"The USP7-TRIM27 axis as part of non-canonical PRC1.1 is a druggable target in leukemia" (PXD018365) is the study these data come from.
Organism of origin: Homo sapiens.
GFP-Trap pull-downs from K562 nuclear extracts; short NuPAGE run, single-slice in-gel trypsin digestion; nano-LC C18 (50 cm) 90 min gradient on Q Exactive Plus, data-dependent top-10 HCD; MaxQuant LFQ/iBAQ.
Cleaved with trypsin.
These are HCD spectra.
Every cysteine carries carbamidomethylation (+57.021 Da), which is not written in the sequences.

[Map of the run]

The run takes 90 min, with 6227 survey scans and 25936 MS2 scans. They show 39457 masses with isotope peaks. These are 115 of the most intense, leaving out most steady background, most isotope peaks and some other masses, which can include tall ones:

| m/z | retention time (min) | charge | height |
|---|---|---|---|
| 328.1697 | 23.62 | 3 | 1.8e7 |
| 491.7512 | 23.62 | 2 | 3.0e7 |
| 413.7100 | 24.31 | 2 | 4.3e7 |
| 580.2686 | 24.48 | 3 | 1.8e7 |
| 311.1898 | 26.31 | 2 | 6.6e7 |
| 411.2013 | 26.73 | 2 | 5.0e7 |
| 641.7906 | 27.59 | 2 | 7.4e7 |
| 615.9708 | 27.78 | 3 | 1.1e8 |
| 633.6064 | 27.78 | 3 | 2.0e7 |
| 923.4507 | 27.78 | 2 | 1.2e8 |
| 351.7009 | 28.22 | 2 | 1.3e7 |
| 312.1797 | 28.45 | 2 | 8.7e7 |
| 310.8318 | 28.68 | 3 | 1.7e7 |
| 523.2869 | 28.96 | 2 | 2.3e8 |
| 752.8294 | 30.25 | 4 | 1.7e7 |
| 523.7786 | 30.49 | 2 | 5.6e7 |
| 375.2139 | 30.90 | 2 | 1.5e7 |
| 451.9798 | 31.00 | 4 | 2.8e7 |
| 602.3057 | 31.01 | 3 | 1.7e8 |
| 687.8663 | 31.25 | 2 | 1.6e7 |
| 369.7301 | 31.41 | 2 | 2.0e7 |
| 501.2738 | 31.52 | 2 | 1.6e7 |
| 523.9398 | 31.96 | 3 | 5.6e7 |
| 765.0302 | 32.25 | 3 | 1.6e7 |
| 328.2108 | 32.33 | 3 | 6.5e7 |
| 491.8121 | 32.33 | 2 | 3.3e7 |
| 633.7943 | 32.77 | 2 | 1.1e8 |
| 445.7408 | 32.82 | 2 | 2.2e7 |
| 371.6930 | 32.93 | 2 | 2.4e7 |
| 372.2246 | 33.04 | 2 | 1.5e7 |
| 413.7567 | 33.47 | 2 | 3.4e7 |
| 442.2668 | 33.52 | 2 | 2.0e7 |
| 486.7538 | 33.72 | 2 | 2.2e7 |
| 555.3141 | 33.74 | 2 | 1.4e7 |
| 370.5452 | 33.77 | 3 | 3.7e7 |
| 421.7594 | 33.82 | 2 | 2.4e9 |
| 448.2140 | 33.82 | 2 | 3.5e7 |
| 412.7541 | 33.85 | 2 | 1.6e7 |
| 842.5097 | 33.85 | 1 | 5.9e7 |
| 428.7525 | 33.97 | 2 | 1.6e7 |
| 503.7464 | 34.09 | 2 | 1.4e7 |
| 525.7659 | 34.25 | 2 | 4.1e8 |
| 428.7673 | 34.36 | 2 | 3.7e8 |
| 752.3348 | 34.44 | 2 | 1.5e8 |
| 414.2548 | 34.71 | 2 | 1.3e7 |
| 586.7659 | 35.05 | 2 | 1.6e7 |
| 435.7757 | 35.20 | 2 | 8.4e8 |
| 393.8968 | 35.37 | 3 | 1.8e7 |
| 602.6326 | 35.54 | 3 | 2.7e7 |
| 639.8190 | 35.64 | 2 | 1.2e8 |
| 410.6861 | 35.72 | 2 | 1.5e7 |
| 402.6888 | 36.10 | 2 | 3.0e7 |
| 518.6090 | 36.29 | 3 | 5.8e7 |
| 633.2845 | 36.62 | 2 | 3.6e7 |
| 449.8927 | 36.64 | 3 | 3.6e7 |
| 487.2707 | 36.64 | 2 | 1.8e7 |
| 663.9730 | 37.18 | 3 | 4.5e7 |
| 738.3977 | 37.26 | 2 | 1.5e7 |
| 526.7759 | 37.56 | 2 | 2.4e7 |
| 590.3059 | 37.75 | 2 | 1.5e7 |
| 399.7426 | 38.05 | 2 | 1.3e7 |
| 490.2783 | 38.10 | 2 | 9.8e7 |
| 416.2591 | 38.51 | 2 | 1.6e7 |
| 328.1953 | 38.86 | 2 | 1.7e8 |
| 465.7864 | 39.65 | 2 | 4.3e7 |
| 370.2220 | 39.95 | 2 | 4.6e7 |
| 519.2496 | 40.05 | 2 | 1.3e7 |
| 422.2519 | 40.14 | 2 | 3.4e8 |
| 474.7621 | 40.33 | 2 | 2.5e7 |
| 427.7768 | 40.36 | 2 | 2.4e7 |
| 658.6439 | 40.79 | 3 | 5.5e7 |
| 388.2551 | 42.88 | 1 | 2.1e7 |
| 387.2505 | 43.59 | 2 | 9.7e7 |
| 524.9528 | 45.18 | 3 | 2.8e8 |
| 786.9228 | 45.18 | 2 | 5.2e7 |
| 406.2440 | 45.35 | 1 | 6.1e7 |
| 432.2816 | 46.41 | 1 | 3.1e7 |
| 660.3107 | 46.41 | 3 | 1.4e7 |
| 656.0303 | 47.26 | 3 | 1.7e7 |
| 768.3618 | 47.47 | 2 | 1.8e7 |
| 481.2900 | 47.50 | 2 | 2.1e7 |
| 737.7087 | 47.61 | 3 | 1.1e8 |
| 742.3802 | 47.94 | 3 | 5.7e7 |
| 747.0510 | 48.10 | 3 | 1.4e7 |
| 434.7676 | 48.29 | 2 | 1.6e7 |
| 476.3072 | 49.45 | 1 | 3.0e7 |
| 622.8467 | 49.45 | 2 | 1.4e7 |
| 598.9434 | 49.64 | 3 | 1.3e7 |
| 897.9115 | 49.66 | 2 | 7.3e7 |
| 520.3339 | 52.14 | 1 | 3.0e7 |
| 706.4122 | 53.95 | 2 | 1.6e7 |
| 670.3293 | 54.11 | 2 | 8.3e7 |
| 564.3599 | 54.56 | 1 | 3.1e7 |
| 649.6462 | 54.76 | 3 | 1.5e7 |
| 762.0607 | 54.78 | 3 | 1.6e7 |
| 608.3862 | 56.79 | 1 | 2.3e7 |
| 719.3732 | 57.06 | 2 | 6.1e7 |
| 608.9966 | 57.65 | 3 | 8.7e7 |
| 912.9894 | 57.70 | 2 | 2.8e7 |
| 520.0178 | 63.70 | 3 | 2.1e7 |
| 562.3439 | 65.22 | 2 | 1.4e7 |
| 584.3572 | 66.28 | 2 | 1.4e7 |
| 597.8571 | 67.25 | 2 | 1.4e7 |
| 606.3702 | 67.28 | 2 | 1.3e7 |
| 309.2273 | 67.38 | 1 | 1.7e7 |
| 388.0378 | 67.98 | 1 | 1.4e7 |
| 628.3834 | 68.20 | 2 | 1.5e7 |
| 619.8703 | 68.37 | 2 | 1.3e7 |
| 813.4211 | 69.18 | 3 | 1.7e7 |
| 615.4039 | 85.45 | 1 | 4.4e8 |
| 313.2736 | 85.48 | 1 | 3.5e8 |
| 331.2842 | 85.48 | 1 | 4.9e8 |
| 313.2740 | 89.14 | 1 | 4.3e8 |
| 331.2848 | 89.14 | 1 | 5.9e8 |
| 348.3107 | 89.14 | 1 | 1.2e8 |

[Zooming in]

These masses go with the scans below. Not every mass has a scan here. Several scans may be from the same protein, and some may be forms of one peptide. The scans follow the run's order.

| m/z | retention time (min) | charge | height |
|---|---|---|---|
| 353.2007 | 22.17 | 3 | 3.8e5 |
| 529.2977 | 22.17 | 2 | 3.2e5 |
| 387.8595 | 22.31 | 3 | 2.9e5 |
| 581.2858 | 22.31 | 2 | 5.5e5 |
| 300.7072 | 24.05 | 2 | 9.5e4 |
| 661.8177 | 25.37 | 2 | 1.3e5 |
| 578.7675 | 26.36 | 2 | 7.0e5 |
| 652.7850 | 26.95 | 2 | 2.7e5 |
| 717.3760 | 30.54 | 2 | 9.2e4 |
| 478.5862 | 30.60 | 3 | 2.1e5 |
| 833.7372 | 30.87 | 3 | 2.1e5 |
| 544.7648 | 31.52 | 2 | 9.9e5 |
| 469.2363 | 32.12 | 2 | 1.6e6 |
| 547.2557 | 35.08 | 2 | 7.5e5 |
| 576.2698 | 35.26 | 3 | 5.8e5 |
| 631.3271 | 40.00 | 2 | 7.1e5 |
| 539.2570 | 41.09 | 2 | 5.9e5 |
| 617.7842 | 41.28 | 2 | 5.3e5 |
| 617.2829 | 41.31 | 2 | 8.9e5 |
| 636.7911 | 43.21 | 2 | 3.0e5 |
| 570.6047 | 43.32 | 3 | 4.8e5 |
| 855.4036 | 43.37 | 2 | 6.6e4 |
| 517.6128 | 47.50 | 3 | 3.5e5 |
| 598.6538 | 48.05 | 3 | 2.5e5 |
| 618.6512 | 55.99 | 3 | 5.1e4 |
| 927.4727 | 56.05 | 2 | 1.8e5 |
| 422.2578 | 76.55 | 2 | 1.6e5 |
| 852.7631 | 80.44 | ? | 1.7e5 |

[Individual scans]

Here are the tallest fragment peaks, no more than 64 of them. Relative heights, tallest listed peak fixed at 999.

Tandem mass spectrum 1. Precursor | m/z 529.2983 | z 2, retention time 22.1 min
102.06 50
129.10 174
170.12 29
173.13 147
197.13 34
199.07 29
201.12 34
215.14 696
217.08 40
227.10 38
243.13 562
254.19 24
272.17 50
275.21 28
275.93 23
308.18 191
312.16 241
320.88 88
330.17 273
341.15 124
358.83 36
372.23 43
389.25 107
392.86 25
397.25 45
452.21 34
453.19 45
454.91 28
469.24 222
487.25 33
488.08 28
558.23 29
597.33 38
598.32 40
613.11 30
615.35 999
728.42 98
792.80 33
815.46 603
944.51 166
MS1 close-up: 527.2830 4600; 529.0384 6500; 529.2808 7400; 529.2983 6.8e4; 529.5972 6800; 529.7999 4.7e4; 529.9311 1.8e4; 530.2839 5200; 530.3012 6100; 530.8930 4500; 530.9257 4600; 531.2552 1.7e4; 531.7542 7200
Best hit: LESLPENKK
Posterior probability: 99%
Competing matches: none
Fragment matches: 615.35 -> y5, 215.14 -> a2, 815.46 -> y7, 243.13 -> b2, 330.17 -> b3, 312.16 -> b3-18, 469.24 -> int(PENK), 308.18 -> y5^2, 129.10 -> y1-18, 944.51 -> y8, 173.13 -> int(SL-28), 341.15 -> int(PEN), 389.25 -> y3, 728.42 -> y6, 102.06 -> immonium E, 372.23 -> y3-17, 598.32 -> y5-17, 217.08 -> int(ES), 227.10 -> int(PE), 597.33 -> y5-18, 201.12 -> int(SL), 199.07 -> int(ES-18), 275.21 -> y2

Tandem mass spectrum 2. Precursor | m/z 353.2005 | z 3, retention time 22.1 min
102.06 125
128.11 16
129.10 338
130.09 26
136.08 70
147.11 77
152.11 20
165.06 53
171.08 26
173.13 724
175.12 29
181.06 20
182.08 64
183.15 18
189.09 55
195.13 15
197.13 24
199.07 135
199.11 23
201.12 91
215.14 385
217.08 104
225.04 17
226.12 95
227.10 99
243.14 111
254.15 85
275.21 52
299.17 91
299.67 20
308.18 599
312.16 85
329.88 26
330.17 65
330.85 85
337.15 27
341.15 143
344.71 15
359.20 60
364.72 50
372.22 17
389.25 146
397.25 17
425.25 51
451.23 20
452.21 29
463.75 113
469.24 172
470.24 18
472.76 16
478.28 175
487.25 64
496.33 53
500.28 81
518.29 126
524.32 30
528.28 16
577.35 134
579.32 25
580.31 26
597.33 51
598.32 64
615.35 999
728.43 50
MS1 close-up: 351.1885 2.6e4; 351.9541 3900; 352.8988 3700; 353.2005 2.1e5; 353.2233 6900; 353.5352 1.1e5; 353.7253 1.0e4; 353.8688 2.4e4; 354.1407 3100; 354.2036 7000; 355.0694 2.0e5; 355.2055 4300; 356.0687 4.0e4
The same neutral mass as scan 1, in a different charge state and at about the same time. The peaks in common include that scan's b2, b3, y2, y3, y5, y5^2 and y6.
Best hit: LESLPENKK
Posterior probability: 99%
Competing matches: none
Fragment matches: 615.35 -> y5, 173.13 -> int(SL-28), 308.18 -> y5^2, 215.14 -> a2, 129.10 -> y1-18, 469.24 -> int(PENK), 389.25 -> y3, 341.15 -> int(PEN), 199.07 -> int(ES-18), 518.29 -> y4, 102.06 -> immonium E, 463.75 -> y8-18^2, 243.14 -> b2, 217.08 -> int(ES), 227.10 -> int(PE), 299.17 -> y5-18^2, 201.12 -> int(SL), 312.16 -> b3-18, 500.28 -> y4-18, 147.11 -> y1, 330.17 -> b3, 598.32 -> y5-17, 189.09 -> int(ES-28), 275.21 -> y2, 597.33 -> y5-18, 364.72 -> y6^2, 728.43 -> y6, 130.09 -> y1-17, 199.11 -> int(PE-28), 299.67 -> y5-17^2, 372.22 -> y3-17, 472.76 -> y8^2, 195.13 -> y3^2

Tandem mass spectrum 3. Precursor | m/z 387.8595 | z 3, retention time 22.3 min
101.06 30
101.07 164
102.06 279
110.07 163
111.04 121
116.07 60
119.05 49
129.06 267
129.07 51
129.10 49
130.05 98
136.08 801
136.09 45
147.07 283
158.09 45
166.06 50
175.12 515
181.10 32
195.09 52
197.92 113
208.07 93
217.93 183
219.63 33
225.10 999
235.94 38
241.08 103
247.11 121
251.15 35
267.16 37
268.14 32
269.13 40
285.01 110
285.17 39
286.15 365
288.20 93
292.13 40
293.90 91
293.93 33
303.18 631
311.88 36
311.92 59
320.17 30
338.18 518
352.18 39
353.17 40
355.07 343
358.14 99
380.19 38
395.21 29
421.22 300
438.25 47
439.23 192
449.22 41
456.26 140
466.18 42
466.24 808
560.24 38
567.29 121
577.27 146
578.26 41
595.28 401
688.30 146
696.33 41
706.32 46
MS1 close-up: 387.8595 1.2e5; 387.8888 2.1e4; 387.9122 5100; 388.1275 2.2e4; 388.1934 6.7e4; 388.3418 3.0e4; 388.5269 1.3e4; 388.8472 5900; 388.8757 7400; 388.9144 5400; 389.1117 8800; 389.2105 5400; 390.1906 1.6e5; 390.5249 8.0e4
Best hit: SHLTQEYQR
Posterior probability: 99%
Competing matches: none
Fragment matches: 225.10 -> b2, 466.24 -> y3, 136.08 -> immonium Y, 303.18 -> y2, 338.18 -> b3, 175.12 -> y1, 595.28 -> y4, 286.15 -> y2-17, 421.22 -> b4-18, 102.06 -> immonium E, 439.23 -> b4, 101.07 -> immonium Q, 110.07 -> immonium H, 577.27 -> y4-18, 567.29 -> b5, 158.09 -> y1-17, 696.33 -> b6, 449.22 -> y3-17, 292.13 -> int(YQ), 353.17 -> y5-18^2, 285.17 -> y2-18, 251.15 -> int(HL), 320.17 -> b3-18

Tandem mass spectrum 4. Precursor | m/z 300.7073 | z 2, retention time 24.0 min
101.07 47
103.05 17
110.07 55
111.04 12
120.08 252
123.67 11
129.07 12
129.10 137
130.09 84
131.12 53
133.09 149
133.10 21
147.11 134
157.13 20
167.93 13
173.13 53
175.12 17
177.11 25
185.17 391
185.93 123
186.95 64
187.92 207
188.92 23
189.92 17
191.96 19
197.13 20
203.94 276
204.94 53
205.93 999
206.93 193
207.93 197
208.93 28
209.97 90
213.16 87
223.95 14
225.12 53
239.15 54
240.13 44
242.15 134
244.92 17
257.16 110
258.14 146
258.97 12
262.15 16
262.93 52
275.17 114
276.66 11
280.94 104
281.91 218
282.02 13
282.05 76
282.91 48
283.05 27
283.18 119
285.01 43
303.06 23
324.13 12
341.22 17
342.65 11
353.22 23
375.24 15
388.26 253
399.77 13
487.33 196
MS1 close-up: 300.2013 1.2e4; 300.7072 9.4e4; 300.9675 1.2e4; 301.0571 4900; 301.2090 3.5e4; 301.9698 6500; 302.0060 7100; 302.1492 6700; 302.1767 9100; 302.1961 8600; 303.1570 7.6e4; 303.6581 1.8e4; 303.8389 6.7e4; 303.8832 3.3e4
Best hit: no peptide assigned

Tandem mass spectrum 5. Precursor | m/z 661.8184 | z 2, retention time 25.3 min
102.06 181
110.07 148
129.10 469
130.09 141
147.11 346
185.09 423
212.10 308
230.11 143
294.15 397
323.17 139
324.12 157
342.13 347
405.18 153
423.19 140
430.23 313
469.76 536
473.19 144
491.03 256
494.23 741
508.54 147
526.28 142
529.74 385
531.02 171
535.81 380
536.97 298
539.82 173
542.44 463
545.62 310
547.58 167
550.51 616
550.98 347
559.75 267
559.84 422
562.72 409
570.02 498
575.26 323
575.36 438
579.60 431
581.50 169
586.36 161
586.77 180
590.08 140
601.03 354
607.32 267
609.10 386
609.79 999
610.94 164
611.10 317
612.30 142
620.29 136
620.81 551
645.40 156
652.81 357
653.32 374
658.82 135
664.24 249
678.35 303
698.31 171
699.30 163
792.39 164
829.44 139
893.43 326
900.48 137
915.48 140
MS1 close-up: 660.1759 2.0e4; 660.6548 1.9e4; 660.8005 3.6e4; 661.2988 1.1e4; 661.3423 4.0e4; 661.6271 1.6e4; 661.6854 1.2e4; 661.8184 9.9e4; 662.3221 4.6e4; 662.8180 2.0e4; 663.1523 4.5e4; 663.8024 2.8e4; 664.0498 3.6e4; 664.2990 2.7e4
Best hit: QTEATNAIAEM[Oxidation]K
Posterior probability: 99%
Competing matches: none
Fragment matches: 494.23 -> y4, 129.10 -> y1-18, 294.15 -> y2, 653.32 -> prec-17^2, 652.81 -> prec-18^2, 342.13 -> b3-17, 147.11 -> y1, 893.43 -> y8, 430.23 -> y4-64, 212.10 -> b2-18, 678.35 -> y6, 607.32 -> y5, 102.06 -> immonium E, 698.31 -> b7-18, 792.39 -> y7, 699.30 -> b7-17, 405.18 -> y3-18, 230.11 -> b2, 130.09 -> y1-17, 423.19 -> y3, 900.48 -> y9-64

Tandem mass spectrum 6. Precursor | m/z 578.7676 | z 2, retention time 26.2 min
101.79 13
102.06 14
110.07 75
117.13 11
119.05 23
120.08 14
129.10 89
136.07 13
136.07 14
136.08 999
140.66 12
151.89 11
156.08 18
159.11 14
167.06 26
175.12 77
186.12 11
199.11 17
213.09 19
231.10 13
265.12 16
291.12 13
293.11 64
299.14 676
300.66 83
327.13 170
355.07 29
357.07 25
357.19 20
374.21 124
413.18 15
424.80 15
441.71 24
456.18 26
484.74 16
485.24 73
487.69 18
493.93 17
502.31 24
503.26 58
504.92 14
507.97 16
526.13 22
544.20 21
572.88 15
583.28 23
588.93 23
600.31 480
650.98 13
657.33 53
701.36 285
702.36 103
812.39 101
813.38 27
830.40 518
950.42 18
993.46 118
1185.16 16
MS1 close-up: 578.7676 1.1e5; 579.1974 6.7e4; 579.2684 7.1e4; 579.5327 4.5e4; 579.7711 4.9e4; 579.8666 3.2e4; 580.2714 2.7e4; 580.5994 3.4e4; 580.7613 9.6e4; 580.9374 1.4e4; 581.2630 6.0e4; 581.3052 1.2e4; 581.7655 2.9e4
Best hit: YYETPEAQR
Posterior probability: 99%
Competing matches: none
Fragment matches: 136.08 -> immonium Y, 299.14 -> a2, 830.40 -> y7, 600.31 -> y5, 701.36 -> y6, 327.13 -> b2, 374.21 -> y3, 993.46 -> y8, 812.39 -> y7-18, 300.66 -> y5^2, 175.12 -> y1, 293.11 -> int(YE), 503.26 -> y4, 813.38 -> y7-17, 456.18 -> b3, 583.28 -> y5-17, 357.19 -> y3-17, 213.09 -> int(ET-18), 199.11 -> int(TP), 265.12 -> int(YE-28), 102.06 -> immonium E, 231.10 -> int(ET)

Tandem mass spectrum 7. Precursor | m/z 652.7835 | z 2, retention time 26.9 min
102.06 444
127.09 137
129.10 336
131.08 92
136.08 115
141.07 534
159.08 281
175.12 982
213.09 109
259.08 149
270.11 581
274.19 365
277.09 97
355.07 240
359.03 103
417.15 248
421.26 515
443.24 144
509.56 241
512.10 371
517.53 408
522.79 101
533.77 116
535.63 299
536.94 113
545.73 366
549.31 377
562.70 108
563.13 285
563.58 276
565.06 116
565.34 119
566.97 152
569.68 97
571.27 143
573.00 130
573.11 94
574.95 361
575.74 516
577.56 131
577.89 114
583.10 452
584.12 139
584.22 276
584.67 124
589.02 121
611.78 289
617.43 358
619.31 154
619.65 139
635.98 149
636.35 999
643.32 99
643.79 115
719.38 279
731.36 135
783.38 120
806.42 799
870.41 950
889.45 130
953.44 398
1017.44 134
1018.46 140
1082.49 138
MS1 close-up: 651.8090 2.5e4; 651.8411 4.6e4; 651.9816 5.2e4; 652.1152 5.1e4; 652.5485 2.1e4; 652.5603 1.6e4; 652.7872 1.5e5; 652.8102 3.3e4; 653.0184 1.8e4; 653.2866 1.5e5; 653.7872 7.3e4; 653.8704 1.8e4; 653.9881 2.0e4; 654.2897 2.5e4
Best hit: GTEM[Oxidation]SM[Oxidation]SQFVR
Posterior probability: 99%
Competing matches: none
Fragment matches: 636.35 -> y5, 175.12 -> y1, 870.41 -> y7, 806.42 -> y7-64, 270.11 -> b3-18, 141.07 -> b2-18, 421.26 -> y3, 102.06 -> immonium E, 549.31 -> y4, 274.19 -> y2, 159.08 -> b2, 417.15 -> b4-18, 619.31 -> y5-17, 1017.44 -> y8, 783.38 -> y6, 643.79 -> prec-18^2, 131.08 -> a2

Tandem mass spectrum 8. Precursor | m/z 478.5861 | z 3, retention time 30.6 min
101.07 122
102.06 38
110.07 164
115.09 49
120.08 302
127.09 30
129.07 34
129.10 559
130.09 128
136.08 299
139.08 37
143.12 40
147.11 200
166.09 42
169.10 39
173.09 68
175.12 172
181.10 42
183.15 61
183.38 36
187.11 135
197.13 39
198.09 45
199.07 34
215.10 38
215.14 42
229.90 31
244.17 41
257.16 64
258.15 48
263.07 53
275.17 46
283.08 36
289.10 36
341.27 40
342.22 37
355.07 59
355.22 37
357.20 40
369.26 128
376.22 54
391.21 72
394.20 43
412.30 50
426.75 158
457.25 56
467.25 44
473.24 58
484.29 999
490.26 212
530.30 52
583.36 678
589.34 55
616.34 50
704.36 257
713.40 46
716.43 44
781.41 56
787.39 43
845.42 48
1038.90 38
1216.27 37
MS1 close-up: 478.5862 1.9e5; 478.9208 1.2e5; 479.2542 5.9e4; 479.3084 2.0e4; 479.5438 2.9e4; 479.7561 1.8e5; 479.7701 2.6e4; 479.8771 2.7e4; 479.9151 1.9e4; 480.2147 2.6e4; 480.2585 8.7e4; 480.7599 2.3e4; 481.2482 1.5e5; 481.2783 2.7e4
Best hit: RLVDVM[Oxidation]DVNTQK
Posterior probability: 99%
Competing matches: none
Fragment matches: 484.29 -> b4, 583.36 -> b5, 129.10 -> y1-18, 704.36 -> y6, 490.26 -> y4, 147.11 -> y1, 187.11 -> int(VD-28), 369.26 -> b3, 130.09 -> y1-17, 101.07 -> immonium Q, 257.16 -> y2-18, 473.24 -> y4-17, 457.25 -> prec-64^3, 589.34 -> y5, 376.22 -> y3, 263.07 -> int(M[Oxidation]D), 258.15 -> y2-17, 845.42 -> b7, 275.17 -> y2, 467.25 -> b4-17, 787.39 -> y7-64, 341.27 -> a3, 215.10 -> int(VD), 127.09 -> b2-17^2

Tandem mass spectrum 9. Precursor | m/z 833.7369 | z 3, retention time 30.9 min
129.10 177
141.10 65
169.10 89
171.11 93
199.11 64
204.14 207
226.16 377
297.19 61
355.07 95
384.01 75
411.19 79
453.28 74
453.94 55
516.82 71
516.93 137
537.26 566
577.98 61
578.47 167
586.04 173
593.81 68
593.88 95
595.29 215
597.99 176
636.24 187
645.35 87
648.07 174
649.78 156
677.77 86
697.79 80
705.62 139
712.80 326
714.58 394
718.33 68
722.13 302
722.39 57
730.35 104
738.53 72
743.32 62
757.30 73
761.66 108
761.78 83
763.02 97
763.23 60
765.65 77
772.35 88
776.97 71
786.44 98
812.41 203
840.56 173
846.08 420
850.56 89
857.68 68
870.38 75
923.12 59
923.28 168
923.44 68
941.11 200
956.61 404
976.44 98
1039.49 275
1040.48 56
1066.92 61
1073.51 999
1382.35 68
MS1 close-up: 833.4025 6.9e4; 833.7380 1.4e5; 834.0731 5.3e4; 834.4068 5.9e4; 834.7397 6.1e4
Best hit: APKPPTDGSTSPTSTPSEDQEALGK with an M+1 precursor
Posterior probability: 90%
Competing matches: none
Fragment matches: 1073.51 -> y10, 537.26 -> y10^2, 1039.49 -> b11, 204.14 -> y2, 129.10 -> y1-18, 730.35 -> y14^2, 976.44 -> y9, 169.10 -> b2, 645.35 -> y6, 411.19 -> int(PPTD), 141.10 -> a2, 297.19 -> b3

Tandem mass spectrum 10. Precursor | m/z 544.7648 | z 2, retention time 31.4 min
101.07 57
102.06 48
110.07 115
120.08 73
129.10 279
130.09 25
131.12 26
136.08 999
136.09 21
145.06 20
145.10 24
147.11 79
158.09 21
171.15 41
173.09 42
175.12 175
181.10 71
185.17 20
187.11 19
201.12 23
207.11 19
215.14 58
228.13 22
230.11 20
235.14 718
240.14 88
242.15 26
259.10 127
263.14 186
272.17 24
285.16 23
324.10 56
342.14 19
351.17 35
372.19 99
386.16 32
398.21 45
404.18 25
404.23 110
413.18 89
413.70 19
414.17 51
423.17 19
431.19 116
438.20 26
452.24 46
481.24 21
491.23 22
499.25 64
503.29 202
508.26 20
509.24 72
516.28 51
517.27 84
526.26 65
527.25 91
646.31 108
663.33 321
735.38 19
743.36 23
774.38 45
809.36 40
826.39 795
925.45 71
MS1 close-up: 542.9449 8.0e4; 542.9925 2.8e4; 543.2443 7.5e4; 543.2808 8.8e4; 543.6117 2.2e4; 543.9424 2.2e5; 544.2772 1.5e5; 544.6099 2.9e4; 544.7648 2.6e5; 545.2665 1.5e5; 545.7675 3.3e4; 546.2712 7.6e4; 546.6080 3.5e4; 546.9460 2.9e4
Best hit: YVYCVTQR
Posterior probability: 98%
Competing matches: none
Fragment matches: 136.08 -> immonium Y, 826.39 -> y6, 235.14 -> a2, 663.33 -> y5, 503.29 -> y4, 263.14 -> b2, 175.12 -> y1, 404.23 -> y3, 925.45 -> y7, 101.07 -> immonium Q, 324.10 -> int(YC), 398.21 -> a3, 809.36 -> y6-17, 201.12 -> int(VT), 158.09 -> y1-17, 230.11 -> int(TQ), 423.17 -> int(VYC), 413.70 -> y6^2
Probable co-eluting peptide: LQEKEDLQELNDR (3+), giving 242.15 -> b2, 517.27 -> y4, 646.31 -> y5, 743.36 -> b6, 774.38 -> y6

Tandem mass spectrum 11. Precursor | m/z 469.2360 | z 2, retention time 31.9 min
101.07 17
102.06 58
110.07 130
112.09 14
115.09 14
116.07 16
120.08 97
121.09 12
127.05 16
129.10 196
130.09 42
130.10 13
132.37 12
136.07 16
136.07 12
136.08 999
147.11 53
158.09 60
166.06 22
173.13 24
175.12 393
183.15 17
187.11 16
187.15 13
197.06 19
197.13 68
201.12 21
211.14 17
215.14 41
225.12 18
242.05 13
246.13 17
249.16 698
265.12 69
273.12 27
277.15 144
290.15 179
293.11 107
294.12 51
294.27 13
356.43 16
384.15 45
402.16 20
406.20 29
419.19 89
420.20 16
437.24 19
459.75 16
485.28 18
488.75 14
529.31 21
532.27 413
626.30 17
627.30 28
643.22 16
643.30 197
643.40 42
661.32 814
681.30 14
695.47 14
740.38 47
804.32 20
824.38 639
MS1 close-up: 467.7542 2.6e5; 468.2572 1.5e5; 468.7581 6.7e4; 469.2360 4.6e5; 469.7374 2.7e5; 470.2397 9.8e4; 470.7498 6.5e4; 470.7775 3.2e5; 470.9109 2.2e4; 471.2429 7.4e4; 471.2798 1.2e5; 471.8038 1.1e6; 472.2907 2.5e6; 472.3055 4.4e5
Best hit: IYEIEDR
Posterior probability: 99%
Competing matches: none
Fragment matches: 136.08 -> immonium Y, 661.32 -> y5, 249.16 -> a2, 824.38 -> y6, 532.27 -> y4, 175.12 -> y1, 643.30 -> y5-18, 290.15 -> y2, 277.15 -> b2, 293.11 -> int(YE), 419.19 -> y3, 265.12 -> int(YE-28), 158.09 -> y1-17, 102.06 -> immonium E, 406.20 -> b3, 273.12 -> y2-17, 402.16 -> y3-17, 112.09 -> immonium R-17

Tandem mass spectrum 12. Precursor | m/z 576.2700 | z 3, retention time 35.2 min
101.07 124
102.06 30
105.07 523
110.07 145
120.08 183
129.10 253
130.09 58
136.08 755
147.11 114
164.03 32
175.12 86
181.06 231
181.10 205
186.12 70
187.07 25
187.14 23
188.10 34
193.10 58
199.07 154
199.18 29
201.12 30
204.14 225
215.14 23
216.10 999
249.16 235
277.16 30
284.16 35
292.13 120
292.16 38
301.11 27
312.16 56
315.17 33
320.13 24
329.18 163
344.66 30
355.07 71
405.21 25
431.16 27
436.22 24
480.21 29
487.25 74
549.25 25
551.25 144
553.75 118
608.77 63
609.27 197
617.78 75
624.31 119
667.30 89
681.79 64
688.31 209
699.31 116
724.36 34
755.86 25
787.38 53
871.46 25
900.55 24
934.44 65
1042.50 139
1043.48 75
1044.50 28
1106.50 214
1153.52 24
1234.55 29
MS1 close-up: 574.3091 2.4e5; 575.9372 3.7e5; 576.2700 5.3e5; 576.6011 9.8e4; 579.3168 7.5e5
Best hit: SQLYQGDFVHAM[Oxidation]EGK with an M+1 precursor
Posterior probability: 99%
Competing matches: none
Fragment matches: 216.10 -> b2, 136.08 -> immonium Y, 129.10 -> y1-18, 249.16 -> int(LY-28), 204.14 -> y2, 1106.50 -> y10, 688.31 -> y6, 609.27 -> y11-17^2, 120.08 -> immonium F, 329.18 -> b3, 199.07 -> b2-17, 110.07 -> immonium H, 551.25 -> y5, 1042.50 -> y10-64, 101.07 -> immonium Q, 292.13 -> int(YQ), 624.31 -> y6-64, 553.75 -> y10^2, 699.31 -> y12^2, 147.11 -> y1, 617.78 -> y11^2, 487.25 -> y5-64, 186.12 -> y2-18, 934.44 -> y8, 608.77 -> y11-18^2, 130.09 -> y1-17, 312.16 -> b3-17, 787.38 -> y7, 188.10 -> a2, 315.17 -> y3-18, 102.06 -> immonium E, 277.16 -> int(LY), 344.66 -> y6^2, 1234.55 -> y11, 480.21 -> y4, 301.11 -> int(QGD), 405.21 -> int(QLY), 755.86 -> y13^2, 187.07 -> int(EG), 320.13 -> int(GDF)

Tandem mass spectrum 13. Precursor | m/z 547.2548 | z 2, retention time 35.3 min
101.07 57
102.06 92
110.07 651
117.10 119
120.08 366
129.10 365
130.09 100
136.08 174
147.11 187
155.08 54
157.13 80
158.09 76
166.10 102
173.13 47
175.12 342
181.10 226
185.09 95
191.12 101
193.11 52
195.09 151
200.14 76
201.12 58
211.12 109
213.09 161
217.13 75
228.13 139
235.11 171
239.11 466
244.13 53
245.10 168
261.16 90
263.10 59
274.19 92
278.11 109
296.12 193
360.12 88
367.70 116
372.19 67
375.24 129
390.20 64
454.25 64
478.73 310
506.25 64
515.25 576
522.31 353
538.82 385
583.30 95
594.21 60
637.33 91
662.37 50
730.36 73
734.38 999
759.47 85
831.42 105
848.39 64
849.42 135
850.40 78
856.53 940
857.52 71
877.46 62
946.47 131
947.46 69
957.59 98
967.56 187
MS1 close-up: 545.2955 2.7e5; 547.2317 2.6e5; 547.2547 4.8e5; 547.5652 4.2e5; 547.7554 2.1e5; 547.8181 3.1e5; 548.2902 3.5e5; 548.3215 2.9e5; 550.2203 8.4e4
Best hit: M[Oxidation]PDPDFTVR
Posterior probability: 99%
Competing matches: none
Fragment matches: 734.38 -> y6, 515.25 -> prec-64^2, 120.08 -> immonium F, 522.31 -> y4, 175.12 -> y1, 181.10 -> b2-64, 296.12 -> b3-64, 245.10 -> b2, 849.42 -> y7, 946.47 -> y8, 375.24 -> y3, 367.70 -> y6^2, 274.19 -> y2, 637.33 -> y5, 360.12 -> b3, 158.09 -> y1-17

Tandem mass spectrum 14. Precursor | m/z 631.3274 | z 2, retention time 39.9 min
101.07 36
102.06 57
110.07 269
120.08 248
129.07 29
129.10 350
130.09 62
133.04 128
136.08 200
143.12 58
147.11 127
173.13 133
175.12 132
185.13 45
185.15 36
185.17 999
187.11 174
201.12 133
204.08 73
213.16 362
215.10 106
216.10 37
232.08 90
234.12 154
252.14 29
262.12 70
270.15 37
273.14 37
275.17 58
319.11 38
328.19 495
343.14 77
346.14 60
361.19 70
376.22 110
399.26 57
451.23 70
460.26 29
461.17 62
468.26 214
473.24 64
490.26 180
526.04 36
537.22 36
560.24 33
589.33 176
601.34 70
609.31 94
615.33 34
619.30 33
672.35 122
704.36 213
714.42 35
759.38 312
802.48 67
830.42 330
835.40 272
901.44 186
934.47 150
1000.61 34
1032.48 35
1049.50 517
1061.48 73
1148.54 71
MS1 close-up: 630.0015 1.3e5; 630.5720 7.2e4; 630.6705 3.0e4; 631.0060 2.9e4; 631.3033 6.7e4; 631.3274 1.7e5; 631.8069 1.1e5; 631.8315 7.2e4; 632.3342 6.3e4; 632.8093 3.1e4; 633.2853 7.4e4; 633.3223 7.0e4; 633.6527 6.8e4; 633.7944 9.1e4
Against scan 8, this peptide measures about 172.10 Da lighter. Recurring here: scan 8's y1, y2, y3, y4, y5 and y6.
Best hit: LVDVMDVNTQK
Posterior probability: 99%
Competing matches: none
Fragment matches: 185.17 -> a2, 1049.50 -> y9, 328.19 -> b3, 213.16 -> b2, 129.10 -> y1-18, 835.40 -> y7, 704.36 -> y6, 490.26 -> y4, 589.33 -> y5, 187.11 -> int(VD-28), 934.47 -> y8, 147.11 -> y1, 376.22 -> y3, 215.10 -> int(VD), 473.24 -> y4-17, 130.09 -> y1-17, 461.17 -> int(DVMD), 346.14 -> int(DVM), 275.17 -> y2, 216.10 -> int(NT), 101.07 -> immonium Q, 1032.48 -> y9-17

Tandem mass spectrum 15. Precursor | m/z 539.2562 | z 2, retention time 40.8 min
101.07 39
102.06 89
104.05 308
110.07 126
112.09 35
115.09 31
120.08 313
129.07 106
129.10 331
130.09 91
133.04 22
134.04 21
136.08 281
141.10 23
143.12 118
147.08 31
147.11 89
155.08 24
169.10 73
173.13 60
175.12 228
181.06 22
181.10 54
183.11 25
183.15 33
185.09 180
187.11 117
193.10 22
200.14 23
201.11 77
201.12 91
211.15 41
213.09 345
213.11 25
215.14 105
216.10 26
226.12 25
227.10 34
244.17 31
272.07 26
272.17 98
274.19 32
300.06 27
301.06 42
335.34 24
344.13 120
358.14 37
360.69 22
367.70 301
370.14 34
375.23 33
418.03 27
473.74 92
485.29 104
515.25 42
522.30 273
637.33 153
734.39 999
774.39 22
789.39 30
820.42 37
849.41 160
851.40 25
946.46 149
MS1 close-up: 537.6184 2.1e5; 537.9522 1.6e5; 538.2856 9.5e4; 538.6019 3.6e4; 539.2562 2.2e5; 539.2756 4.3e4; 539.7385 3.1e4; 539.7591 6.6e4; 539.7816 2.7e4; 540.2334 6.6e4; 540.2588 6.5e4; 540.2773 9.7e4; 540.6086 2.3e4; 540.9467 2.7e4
Against scan 13, the neutral mass is about 16.00 Da lighter. The peaks in common include that scan's y1, y2, y3, y4, y5, y6, y6^2 and y7. Moved by the same mass: that scan's b3 to 344.13.
Best hit: MPDPDFTVR
Posterior probability: 99%
Competing matches: none
Fragment matches: 734.39 -> y6, 213.09 -> int(PD), 120.08 -> immonium F, 104.05 -> immonium M, 367.70 -> y6^2, 522.30 -> y4, 175.12 -> y1, 185.09 -> int(PD-28), 849.41 -> y7, 637.33 -> y5, 344.13 -> b3, 473.74 -> y8^2, 201.12 -> int(TV), 201.11 -> a2, 173.13 -> int(TV-28), 112.09 -> immonium R-17, 375.23 -> y3, 274.19 -> y2, 183.11 -> int(TV-18)

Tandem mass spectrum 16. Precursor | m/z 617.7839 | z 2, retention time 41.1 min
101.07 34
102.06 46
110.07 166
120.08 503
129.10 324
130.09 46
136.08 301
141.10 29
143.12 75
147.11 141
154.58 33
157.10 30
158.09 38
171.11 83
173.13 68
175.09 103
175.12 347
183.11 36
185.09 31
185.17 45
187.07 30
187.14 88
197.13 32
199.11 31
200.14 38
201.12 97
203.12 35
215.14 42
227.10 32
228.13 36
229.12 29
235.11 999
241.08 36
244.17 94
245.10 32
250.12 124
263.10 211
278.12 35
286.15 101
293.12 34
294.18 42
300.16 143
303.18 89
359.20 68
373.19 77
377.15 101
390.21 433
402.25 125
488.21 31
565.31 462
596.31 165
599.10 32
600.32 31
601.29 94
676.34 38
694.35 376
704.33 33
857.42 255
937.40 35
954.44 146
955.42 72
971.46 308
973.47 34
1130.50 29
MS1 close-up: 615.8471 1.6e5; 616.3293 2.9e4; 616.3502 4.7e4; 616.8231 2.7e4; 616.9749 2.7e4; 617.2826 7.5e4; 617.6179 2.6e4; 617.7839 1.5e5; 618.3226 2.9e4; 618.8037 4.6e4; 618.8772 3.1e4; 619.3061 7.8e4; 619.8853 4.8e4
Best hit: DFNYEYVQR with an M+1 precursor
Posterior probability: 99%
Competing matches: none
Fragment matches: 235.11 -> a2, 120.08 -> immonium F, 565.31 -> y4, 694.35 -> y5, 175.12 -> y1, 971.46 -> y7, 136.08 -> immonium Y, 857.42 -> y6, 263.10 -> b2, 954.44 -> y7-17, 402.25 -> y3, 250.12 -> int(NY-28), 377.15 -> b3, 286.15 -> y2-17, 303.18 -> y2, 102.06 -> immonium E, 200.14 -> int(VQ-28), 158.09 -> y1-17, 676.34 -> y5-18, 228.13 -> int(VQ), 278.12 -> int(NY), 101.07 -> immonium Q, 245.10 -> b2-18

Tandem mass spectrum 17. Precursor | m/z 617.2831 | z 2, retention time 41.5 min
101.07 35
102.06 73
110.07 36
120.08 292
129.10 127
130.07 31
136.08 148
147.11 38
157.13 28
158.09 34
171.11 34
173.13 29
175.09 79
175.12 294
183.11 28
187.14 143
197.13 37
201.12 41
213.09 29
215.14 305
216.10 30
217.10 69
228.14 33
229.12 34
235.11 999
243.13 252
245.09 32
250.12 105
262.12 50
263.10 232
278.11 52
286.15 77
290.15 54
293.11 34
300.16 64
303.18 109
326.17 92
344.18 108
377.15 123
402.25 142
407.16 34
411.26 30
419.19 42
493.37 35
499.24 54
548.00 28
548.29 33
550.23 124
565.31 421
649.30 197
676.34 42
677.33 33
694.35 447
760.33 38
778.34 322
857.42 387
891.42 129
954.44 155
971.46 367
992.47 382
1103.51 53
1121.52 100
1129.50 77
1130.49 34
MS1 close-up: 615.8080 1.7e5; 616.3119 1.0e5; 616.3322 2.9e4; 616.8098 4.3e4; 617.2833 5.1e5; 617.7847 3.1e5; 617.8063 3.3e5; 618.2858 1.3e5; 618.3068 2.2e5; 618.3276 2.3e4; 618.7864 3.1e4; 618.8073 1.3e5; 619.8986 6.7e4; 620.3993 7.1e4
Best hit: DFNYEYVQR
Posterior probability: 99%
Competing matches: none
Fragment matches: 235.11 -> a2, 694.35 -> y5, 565.31 -> y4, 857.42 -> y6, 971.46 -> y7, 175.12 -> y1, 120.08 -> immonium F, 263.10 -> b2, 954.44 -> y7-17, 136.08 -> immonium Y, 402.25 -> y3, 377.15 -> b3, 303.18 -> y2, 250.12 -> int(NY-28), 286.15 -> y2-17, 102.06 -> immonium E, 278.11 -> int(NY), 262.12 -> int(FN), 676.34 -> y5-18, 101.07 -> immonium Q, 158.09 -> y1-17, 407.16 -> int(NYE), 293.11 -> int(YE), 677.33 -> y5-17, 228.14 -> int(VQ), 548.29 -> y4-17, 245.09 -> b2-18

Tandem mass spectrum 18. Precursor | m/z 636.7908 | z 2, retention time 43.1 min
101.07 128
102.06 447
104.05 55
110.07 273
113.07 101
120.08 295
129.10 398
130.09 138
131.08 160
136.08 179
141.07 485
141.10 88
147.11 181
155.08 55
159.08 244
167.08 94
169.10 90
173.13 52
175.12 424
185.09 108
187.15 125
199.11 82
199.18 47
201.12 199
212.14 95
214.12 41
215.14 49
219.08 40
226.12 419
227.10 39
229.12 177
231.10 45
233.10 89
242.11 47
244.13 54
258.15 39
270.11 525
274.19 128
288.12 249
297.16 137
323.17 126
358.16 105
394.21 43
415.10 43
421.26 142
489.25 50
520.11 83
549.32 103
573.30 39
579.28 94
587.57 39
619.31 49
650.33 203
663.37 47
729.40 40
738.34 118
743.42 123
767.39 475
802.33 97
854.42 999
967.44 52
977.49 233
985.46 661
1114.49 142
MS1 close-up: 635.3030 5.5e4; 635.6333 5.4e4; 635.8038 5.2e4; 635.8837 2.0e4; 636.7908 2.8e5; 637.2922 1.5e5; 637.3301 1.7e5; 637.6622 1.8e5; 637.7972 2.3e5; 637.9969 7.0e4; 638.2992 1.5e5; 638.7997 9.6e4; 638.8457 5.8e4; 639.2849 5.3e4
Relative to scan 7, the neutral mass is about 31.99 Da lighter. Recurring here: that scan's b2, y1, y2, y3 and y4. Moved by the same mass: scan 7's y8 to 985.46.
Best hit: GTEMSMSQFVR
Posterior probability: 99%
Competing matches: none
Fragment matches: 854.42 -> y7, 985.46 -> y8, 270.11 -> b3-18, 141.07 -> b2-18, 767.39 -> y6, 102.06 -> immonium E, 175.12 -> y1, 120.08 -> immonium F, 288.12 -> b3, 159.08 -> b2, 131.08 -> a2, 421.26 -> y3, 101.07 -> immonium Q, 274.19 -> y2, 549.32 -> y4, 104.05 -> immonium M, 231.10 -> int(TE), 219.08 -> int(MS)

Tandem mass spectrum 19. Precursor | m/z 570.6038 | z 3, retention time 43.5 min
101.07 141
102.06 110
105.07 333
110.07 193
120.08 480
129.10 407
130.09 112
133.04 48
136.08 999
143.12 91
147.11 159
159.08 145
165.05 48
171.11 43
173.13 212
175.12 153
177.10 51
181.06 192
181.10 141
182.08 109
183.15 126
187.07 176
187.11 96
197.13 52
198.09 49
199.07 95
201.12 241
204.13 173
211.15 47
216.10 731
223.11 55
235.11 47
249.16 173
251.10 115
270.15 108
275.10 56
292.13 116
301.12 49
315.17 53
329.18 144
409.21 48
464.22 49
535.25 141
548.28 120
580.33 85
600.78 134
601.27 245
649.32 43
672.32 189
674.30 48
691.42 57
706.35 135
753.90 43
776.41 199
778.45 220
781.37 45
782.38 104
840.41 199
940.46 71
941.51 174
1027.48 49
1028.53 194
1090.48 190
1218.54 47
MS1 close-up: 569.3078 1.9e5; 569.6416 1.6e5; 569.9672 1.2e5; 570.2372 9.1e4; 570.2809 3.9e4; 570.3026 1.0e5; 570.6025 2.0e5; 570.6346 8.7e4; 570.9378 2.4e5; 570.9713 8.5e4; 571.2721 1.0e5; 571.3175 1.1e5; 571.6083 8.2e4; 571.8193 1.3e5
Best hit: SQLYQGDFVHAMEGK
Posterior probability: 99%
Competing matches: none
Fragment matches: 136.08 -> immonium Y, 216.10 -> b2, 120.08 -> immonium F, 129.10 -> y1-18, 601.27 -> y11-17^2, 110.07 -> immonium H, 672.32 -> y6, 187.07 -> int(EG), 204.13 -> y2, 147.11 -> y1, 159.08 -> int(EG-28), 329.18 -> b3, 101.07 -> immonium Q, 535.25 -> y5, 600.78 -> y11-18^2, 292.13 -> int(YQ), 130.09 -> y1-17, 102.06 -> immonium E, 187.11 -> y2-17, 199.07 -> b2-17, 315.17 -> y3-18, 301.12 -> int(QGD), 198.09 -> b2-18, 464.22 -> y4

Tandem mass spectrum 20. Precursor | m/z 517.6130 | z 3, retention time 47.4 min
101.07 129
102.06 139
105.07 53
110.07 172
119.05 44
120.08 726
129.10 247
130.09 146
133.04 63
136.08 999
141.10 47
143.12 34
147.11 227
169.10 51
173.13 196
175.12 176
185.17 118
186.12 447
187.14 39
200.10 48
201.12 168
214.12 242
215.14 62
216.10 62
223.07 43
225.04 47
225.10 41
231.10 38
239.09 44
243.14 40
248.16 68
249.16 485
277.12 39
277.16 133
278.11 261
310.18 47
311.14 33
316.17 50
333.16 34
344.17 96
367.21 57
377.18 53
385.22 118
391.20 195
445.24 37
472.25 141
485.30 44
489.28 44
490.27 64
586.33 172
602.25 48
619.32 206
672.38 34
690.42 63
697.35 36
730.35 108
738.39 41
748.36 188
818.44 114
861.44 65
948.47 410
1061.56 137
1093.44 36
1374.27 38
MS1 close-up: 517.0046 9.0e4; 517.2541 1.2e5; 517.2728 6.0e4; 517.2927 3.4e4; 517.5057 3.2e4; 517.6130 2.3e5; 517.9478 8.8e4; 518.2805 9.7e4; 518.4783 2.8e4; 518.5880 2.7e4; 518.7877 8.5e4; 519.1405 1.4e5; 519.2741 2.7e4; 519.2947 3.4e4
Best hit: LYNVISLEFSHTK
Posterior probability: 99%
Competing matches: none
Fragment matches: 136.08 -> immonium Y, 120.08 -> immonium F, 249.16 -> a2, 186.12 -> int(NV-28), 948.47 -> y8, 278.11 -> int(YN), 129.10 -> y1-18, 214.12 -> int(NV), 147.11 -> y1, 619.32 -> y5, 173.13 -> int(IS-28), 391.20 -> b3, 748.36 -> y6, 586.33 -> b5-17, 110.07 -> immonium H, 201.12 -> int(IS), 130.09 -> y1-17, 472.25 -> y4, 102.06 -> immonium E, 1061.56 -> y9, 277.16 -> b2, 385.22 -> y3, 730.35 -> y6-18, 248.16 -> y2, 861.44 -> y7, 490.27 -> b4, 215.14 -> int(LE-28), 367.21 -> y3-18, 377.18 -> int(YNV), 225.10 -> int(SH), 243.14 -> int(LE), 277.12 -> int(EF), 672.38 -> b6-18

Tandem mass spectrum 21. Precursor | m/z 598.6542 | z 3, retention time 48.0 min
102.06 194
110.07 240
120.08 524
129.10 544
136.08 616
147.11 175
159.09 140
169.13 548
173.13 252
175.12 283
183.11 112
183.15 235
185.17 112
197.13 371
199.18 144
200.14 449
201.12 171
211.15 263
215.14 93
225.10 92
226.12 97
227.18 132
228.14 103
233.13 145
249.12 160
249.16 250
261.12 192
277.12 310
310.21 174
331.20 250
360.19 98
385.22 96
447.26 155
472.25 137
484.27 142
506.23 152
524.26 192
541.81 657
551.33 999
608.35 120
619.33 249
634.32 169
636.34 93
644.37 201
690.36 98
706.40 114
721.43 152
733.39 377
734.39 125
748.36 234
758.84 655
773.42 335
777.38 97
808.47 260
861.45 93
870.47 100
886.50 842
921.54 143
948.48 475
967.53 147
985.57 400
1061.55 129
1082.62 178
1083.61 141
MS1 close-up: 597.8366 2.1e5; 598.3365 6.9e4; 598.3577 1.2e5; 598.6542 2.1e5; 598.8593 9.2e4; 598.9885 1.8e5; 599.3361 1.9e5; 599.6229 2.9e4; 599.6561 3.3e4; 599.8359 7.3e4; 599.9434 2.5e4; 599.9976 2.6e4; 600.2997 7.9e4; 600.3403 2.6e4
Relative to scan 20, this peptide measures about 243.12 Da heavier. Shared peaks include scan 20's y1, y3, y4, y5, y6, y7, y8 and y9. Shifted by that mass: that scan's b3 to 634.32 (b5 here), b4 to 733.39 (b6 here).
Best hit: DKLYNVISLEFSHTK
Posterior probability: 99%
Competing matches: none
Fragment matches: 136.08 -> immonium Y, 129.10 -> y1-18, 120.08 -> immonium F, 948.48 -> y8, 733.39 -> b6, 619.33 -> y5, 110.07 -> immonium H, 748.36 -> y6, 102.06 -> immonium E, 147.11 -> y1, 634.32 -> b5, 472.25 -> y4, 1061.55 -> y9, 226.12 -> b2-18, 385.22 -> y3, 861.45 -> y7

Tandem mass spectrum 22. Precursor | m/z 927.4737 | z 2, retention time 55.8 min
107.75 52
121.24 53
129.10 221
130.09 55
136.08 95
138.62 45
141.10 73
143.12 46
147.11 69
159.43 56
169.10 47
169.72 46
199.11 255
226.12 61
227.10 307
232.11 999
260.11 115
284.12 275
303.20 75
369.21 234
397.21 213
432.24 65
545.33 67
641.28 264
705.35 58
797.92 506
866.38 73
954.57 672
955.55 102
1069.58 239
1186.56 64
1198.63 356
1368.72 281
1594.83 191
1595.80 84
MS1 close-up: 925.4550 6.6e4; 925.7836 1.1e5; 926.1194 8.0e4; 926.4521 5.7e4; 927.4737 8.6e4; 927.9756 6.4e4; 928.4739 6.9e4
Best hit: CVPEGIEDPQALLEGVK
Posterior probability: 99%
Competing matches: none
Fragment matches: 232.11 -> a2, 954.57 -> y9, 797.92 -> y15^2, 1198.63 -> y11, 227.10 -> int(PE), 1368.72 -> y13, 284.12 -> int(PEG), 641.28 -> int(PEGIED), 199.11 -> int(PE-28), 1069.58 -> y10, 129.10 -> y1-18, 397.21 -> int(PEGI), 1594.83 -> y15, 260.11 -> b2, 303.20 -> y3, 147.11 -> y1, 545.33 -> y5, 432.24 -> y4, 226.12 -> int(PQ), 130.09 -> y1-17

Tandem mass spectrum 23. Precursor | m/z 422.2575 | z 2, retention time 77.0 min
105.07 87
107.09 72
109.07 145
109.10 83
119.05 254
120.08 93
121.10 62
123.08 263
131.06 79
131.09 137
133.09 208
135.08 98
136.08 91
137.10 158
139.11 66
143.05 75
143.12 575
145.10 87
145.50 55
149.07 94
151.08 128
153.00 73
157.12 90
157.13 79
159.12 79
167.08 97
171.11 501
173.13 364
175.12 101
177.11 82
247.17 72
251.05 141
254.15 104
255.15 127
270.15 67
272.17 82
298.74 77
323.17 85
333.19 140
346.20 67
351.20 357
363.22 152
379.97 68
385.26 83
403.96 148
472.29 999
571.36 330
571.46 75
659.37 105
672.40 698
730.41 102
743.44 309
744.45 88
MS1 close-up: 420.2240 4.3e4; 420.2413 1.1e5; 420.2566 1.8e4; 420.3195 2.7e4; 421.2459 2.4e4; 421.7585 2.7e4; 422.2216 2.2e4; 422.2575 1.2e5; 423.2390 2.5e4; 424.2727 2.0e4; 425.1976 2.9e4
Best hit: unknown

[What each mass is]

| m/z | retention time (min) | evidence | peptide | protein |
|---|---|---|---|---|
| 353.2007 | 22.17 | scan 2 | LESLPENKK | KDM2B |
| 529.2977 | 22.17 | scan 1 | LESLPENKK | KDM2B |
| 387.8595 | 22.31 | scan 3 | SHLTQEYQR | KDM2B |
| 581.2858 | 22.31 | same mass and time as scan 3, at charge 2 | SHLTQEYQR | KDM2B |
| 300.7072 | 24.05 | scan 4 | not assigned | - |
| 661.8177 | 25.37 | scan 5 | QTEATNAIAEM[Oxidation]K | KDM2B |
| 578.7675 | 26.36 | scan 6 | YYETPEAQR | KDM2B |
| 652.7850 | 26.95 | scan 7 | GTEM[Oxidation]SM[Oxidation]SQFVR | KDM2B |
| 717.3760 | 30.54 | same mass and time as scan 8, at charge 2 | RLVDVM[Oxidation]DVNTQK | KDM2B |
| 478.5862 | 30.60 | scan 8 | RLVDVM[Oxidation]DVNTQK | KDM2B |
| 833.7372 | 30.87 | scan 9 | APKPPTDGSTSPTSTPSEDQEALGK with an M+1 precursor | KDM2B |
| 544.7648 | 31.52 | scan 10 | YVYCVTQR | KDM2B |
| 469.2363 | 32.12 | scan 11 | IYEIEDR | KDM2B |
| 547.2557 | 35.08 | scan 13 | M[Oxidation]PDPDFTVR | KDM2B |
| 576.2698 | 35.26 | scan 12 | SQLYQGDFVHAM[Oxidation]EGK with an M+1 precursor | KDM2B |
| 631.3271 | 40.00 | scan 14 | LVDVMDVNTQK | KDM2B |
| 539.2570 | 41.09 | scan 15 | MPDPDFTVR | KDM2B |
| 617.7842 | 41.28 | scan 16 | DFNYEYVQR with an M+1 precursor | KDM2B |
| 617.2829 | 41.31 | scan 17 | DFNYEYVQR | KDM2B |
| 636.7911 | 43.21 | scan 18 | GTEMSMSQFVR | KDM2B |
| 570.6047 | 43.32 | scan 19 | SQLYQGDFVHAMEGK | KDM2B |
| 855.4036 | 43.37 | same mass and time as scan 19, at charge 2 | SQLYQGDFVHAMEGK | KDM2B |
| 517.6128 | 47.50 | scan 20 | LYNVISLEFSHTK | KDM2B |
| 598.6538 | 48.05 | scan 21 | DKLYNVISLEFSHTK | KDM2B |
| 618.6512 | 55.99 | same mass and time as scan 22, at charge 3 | CVPEGIEDPQALLEGVK | KDM2B |
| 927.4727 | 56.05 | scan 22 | CVPEGIEDPQALLEGVK | KDM2B |
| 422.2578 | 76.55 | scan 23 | not assigned | - |
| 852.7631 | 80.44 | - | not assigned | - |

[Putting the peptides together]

- Scans 1, 2, 3, 5, 6, 7, 8, 9, 10, 11, 12, 13, 14, 15, 16, 17, 18, 19, 20, 21 and 22: 16 peptides of Lysine-specific demethylase 2B (KDM2B, Q8NHM5). These scans cover residues 76-99, 118-126, 136-182, 211-222, 341-347, 370-386, 435-459 and 524-549 of its 1336 residues.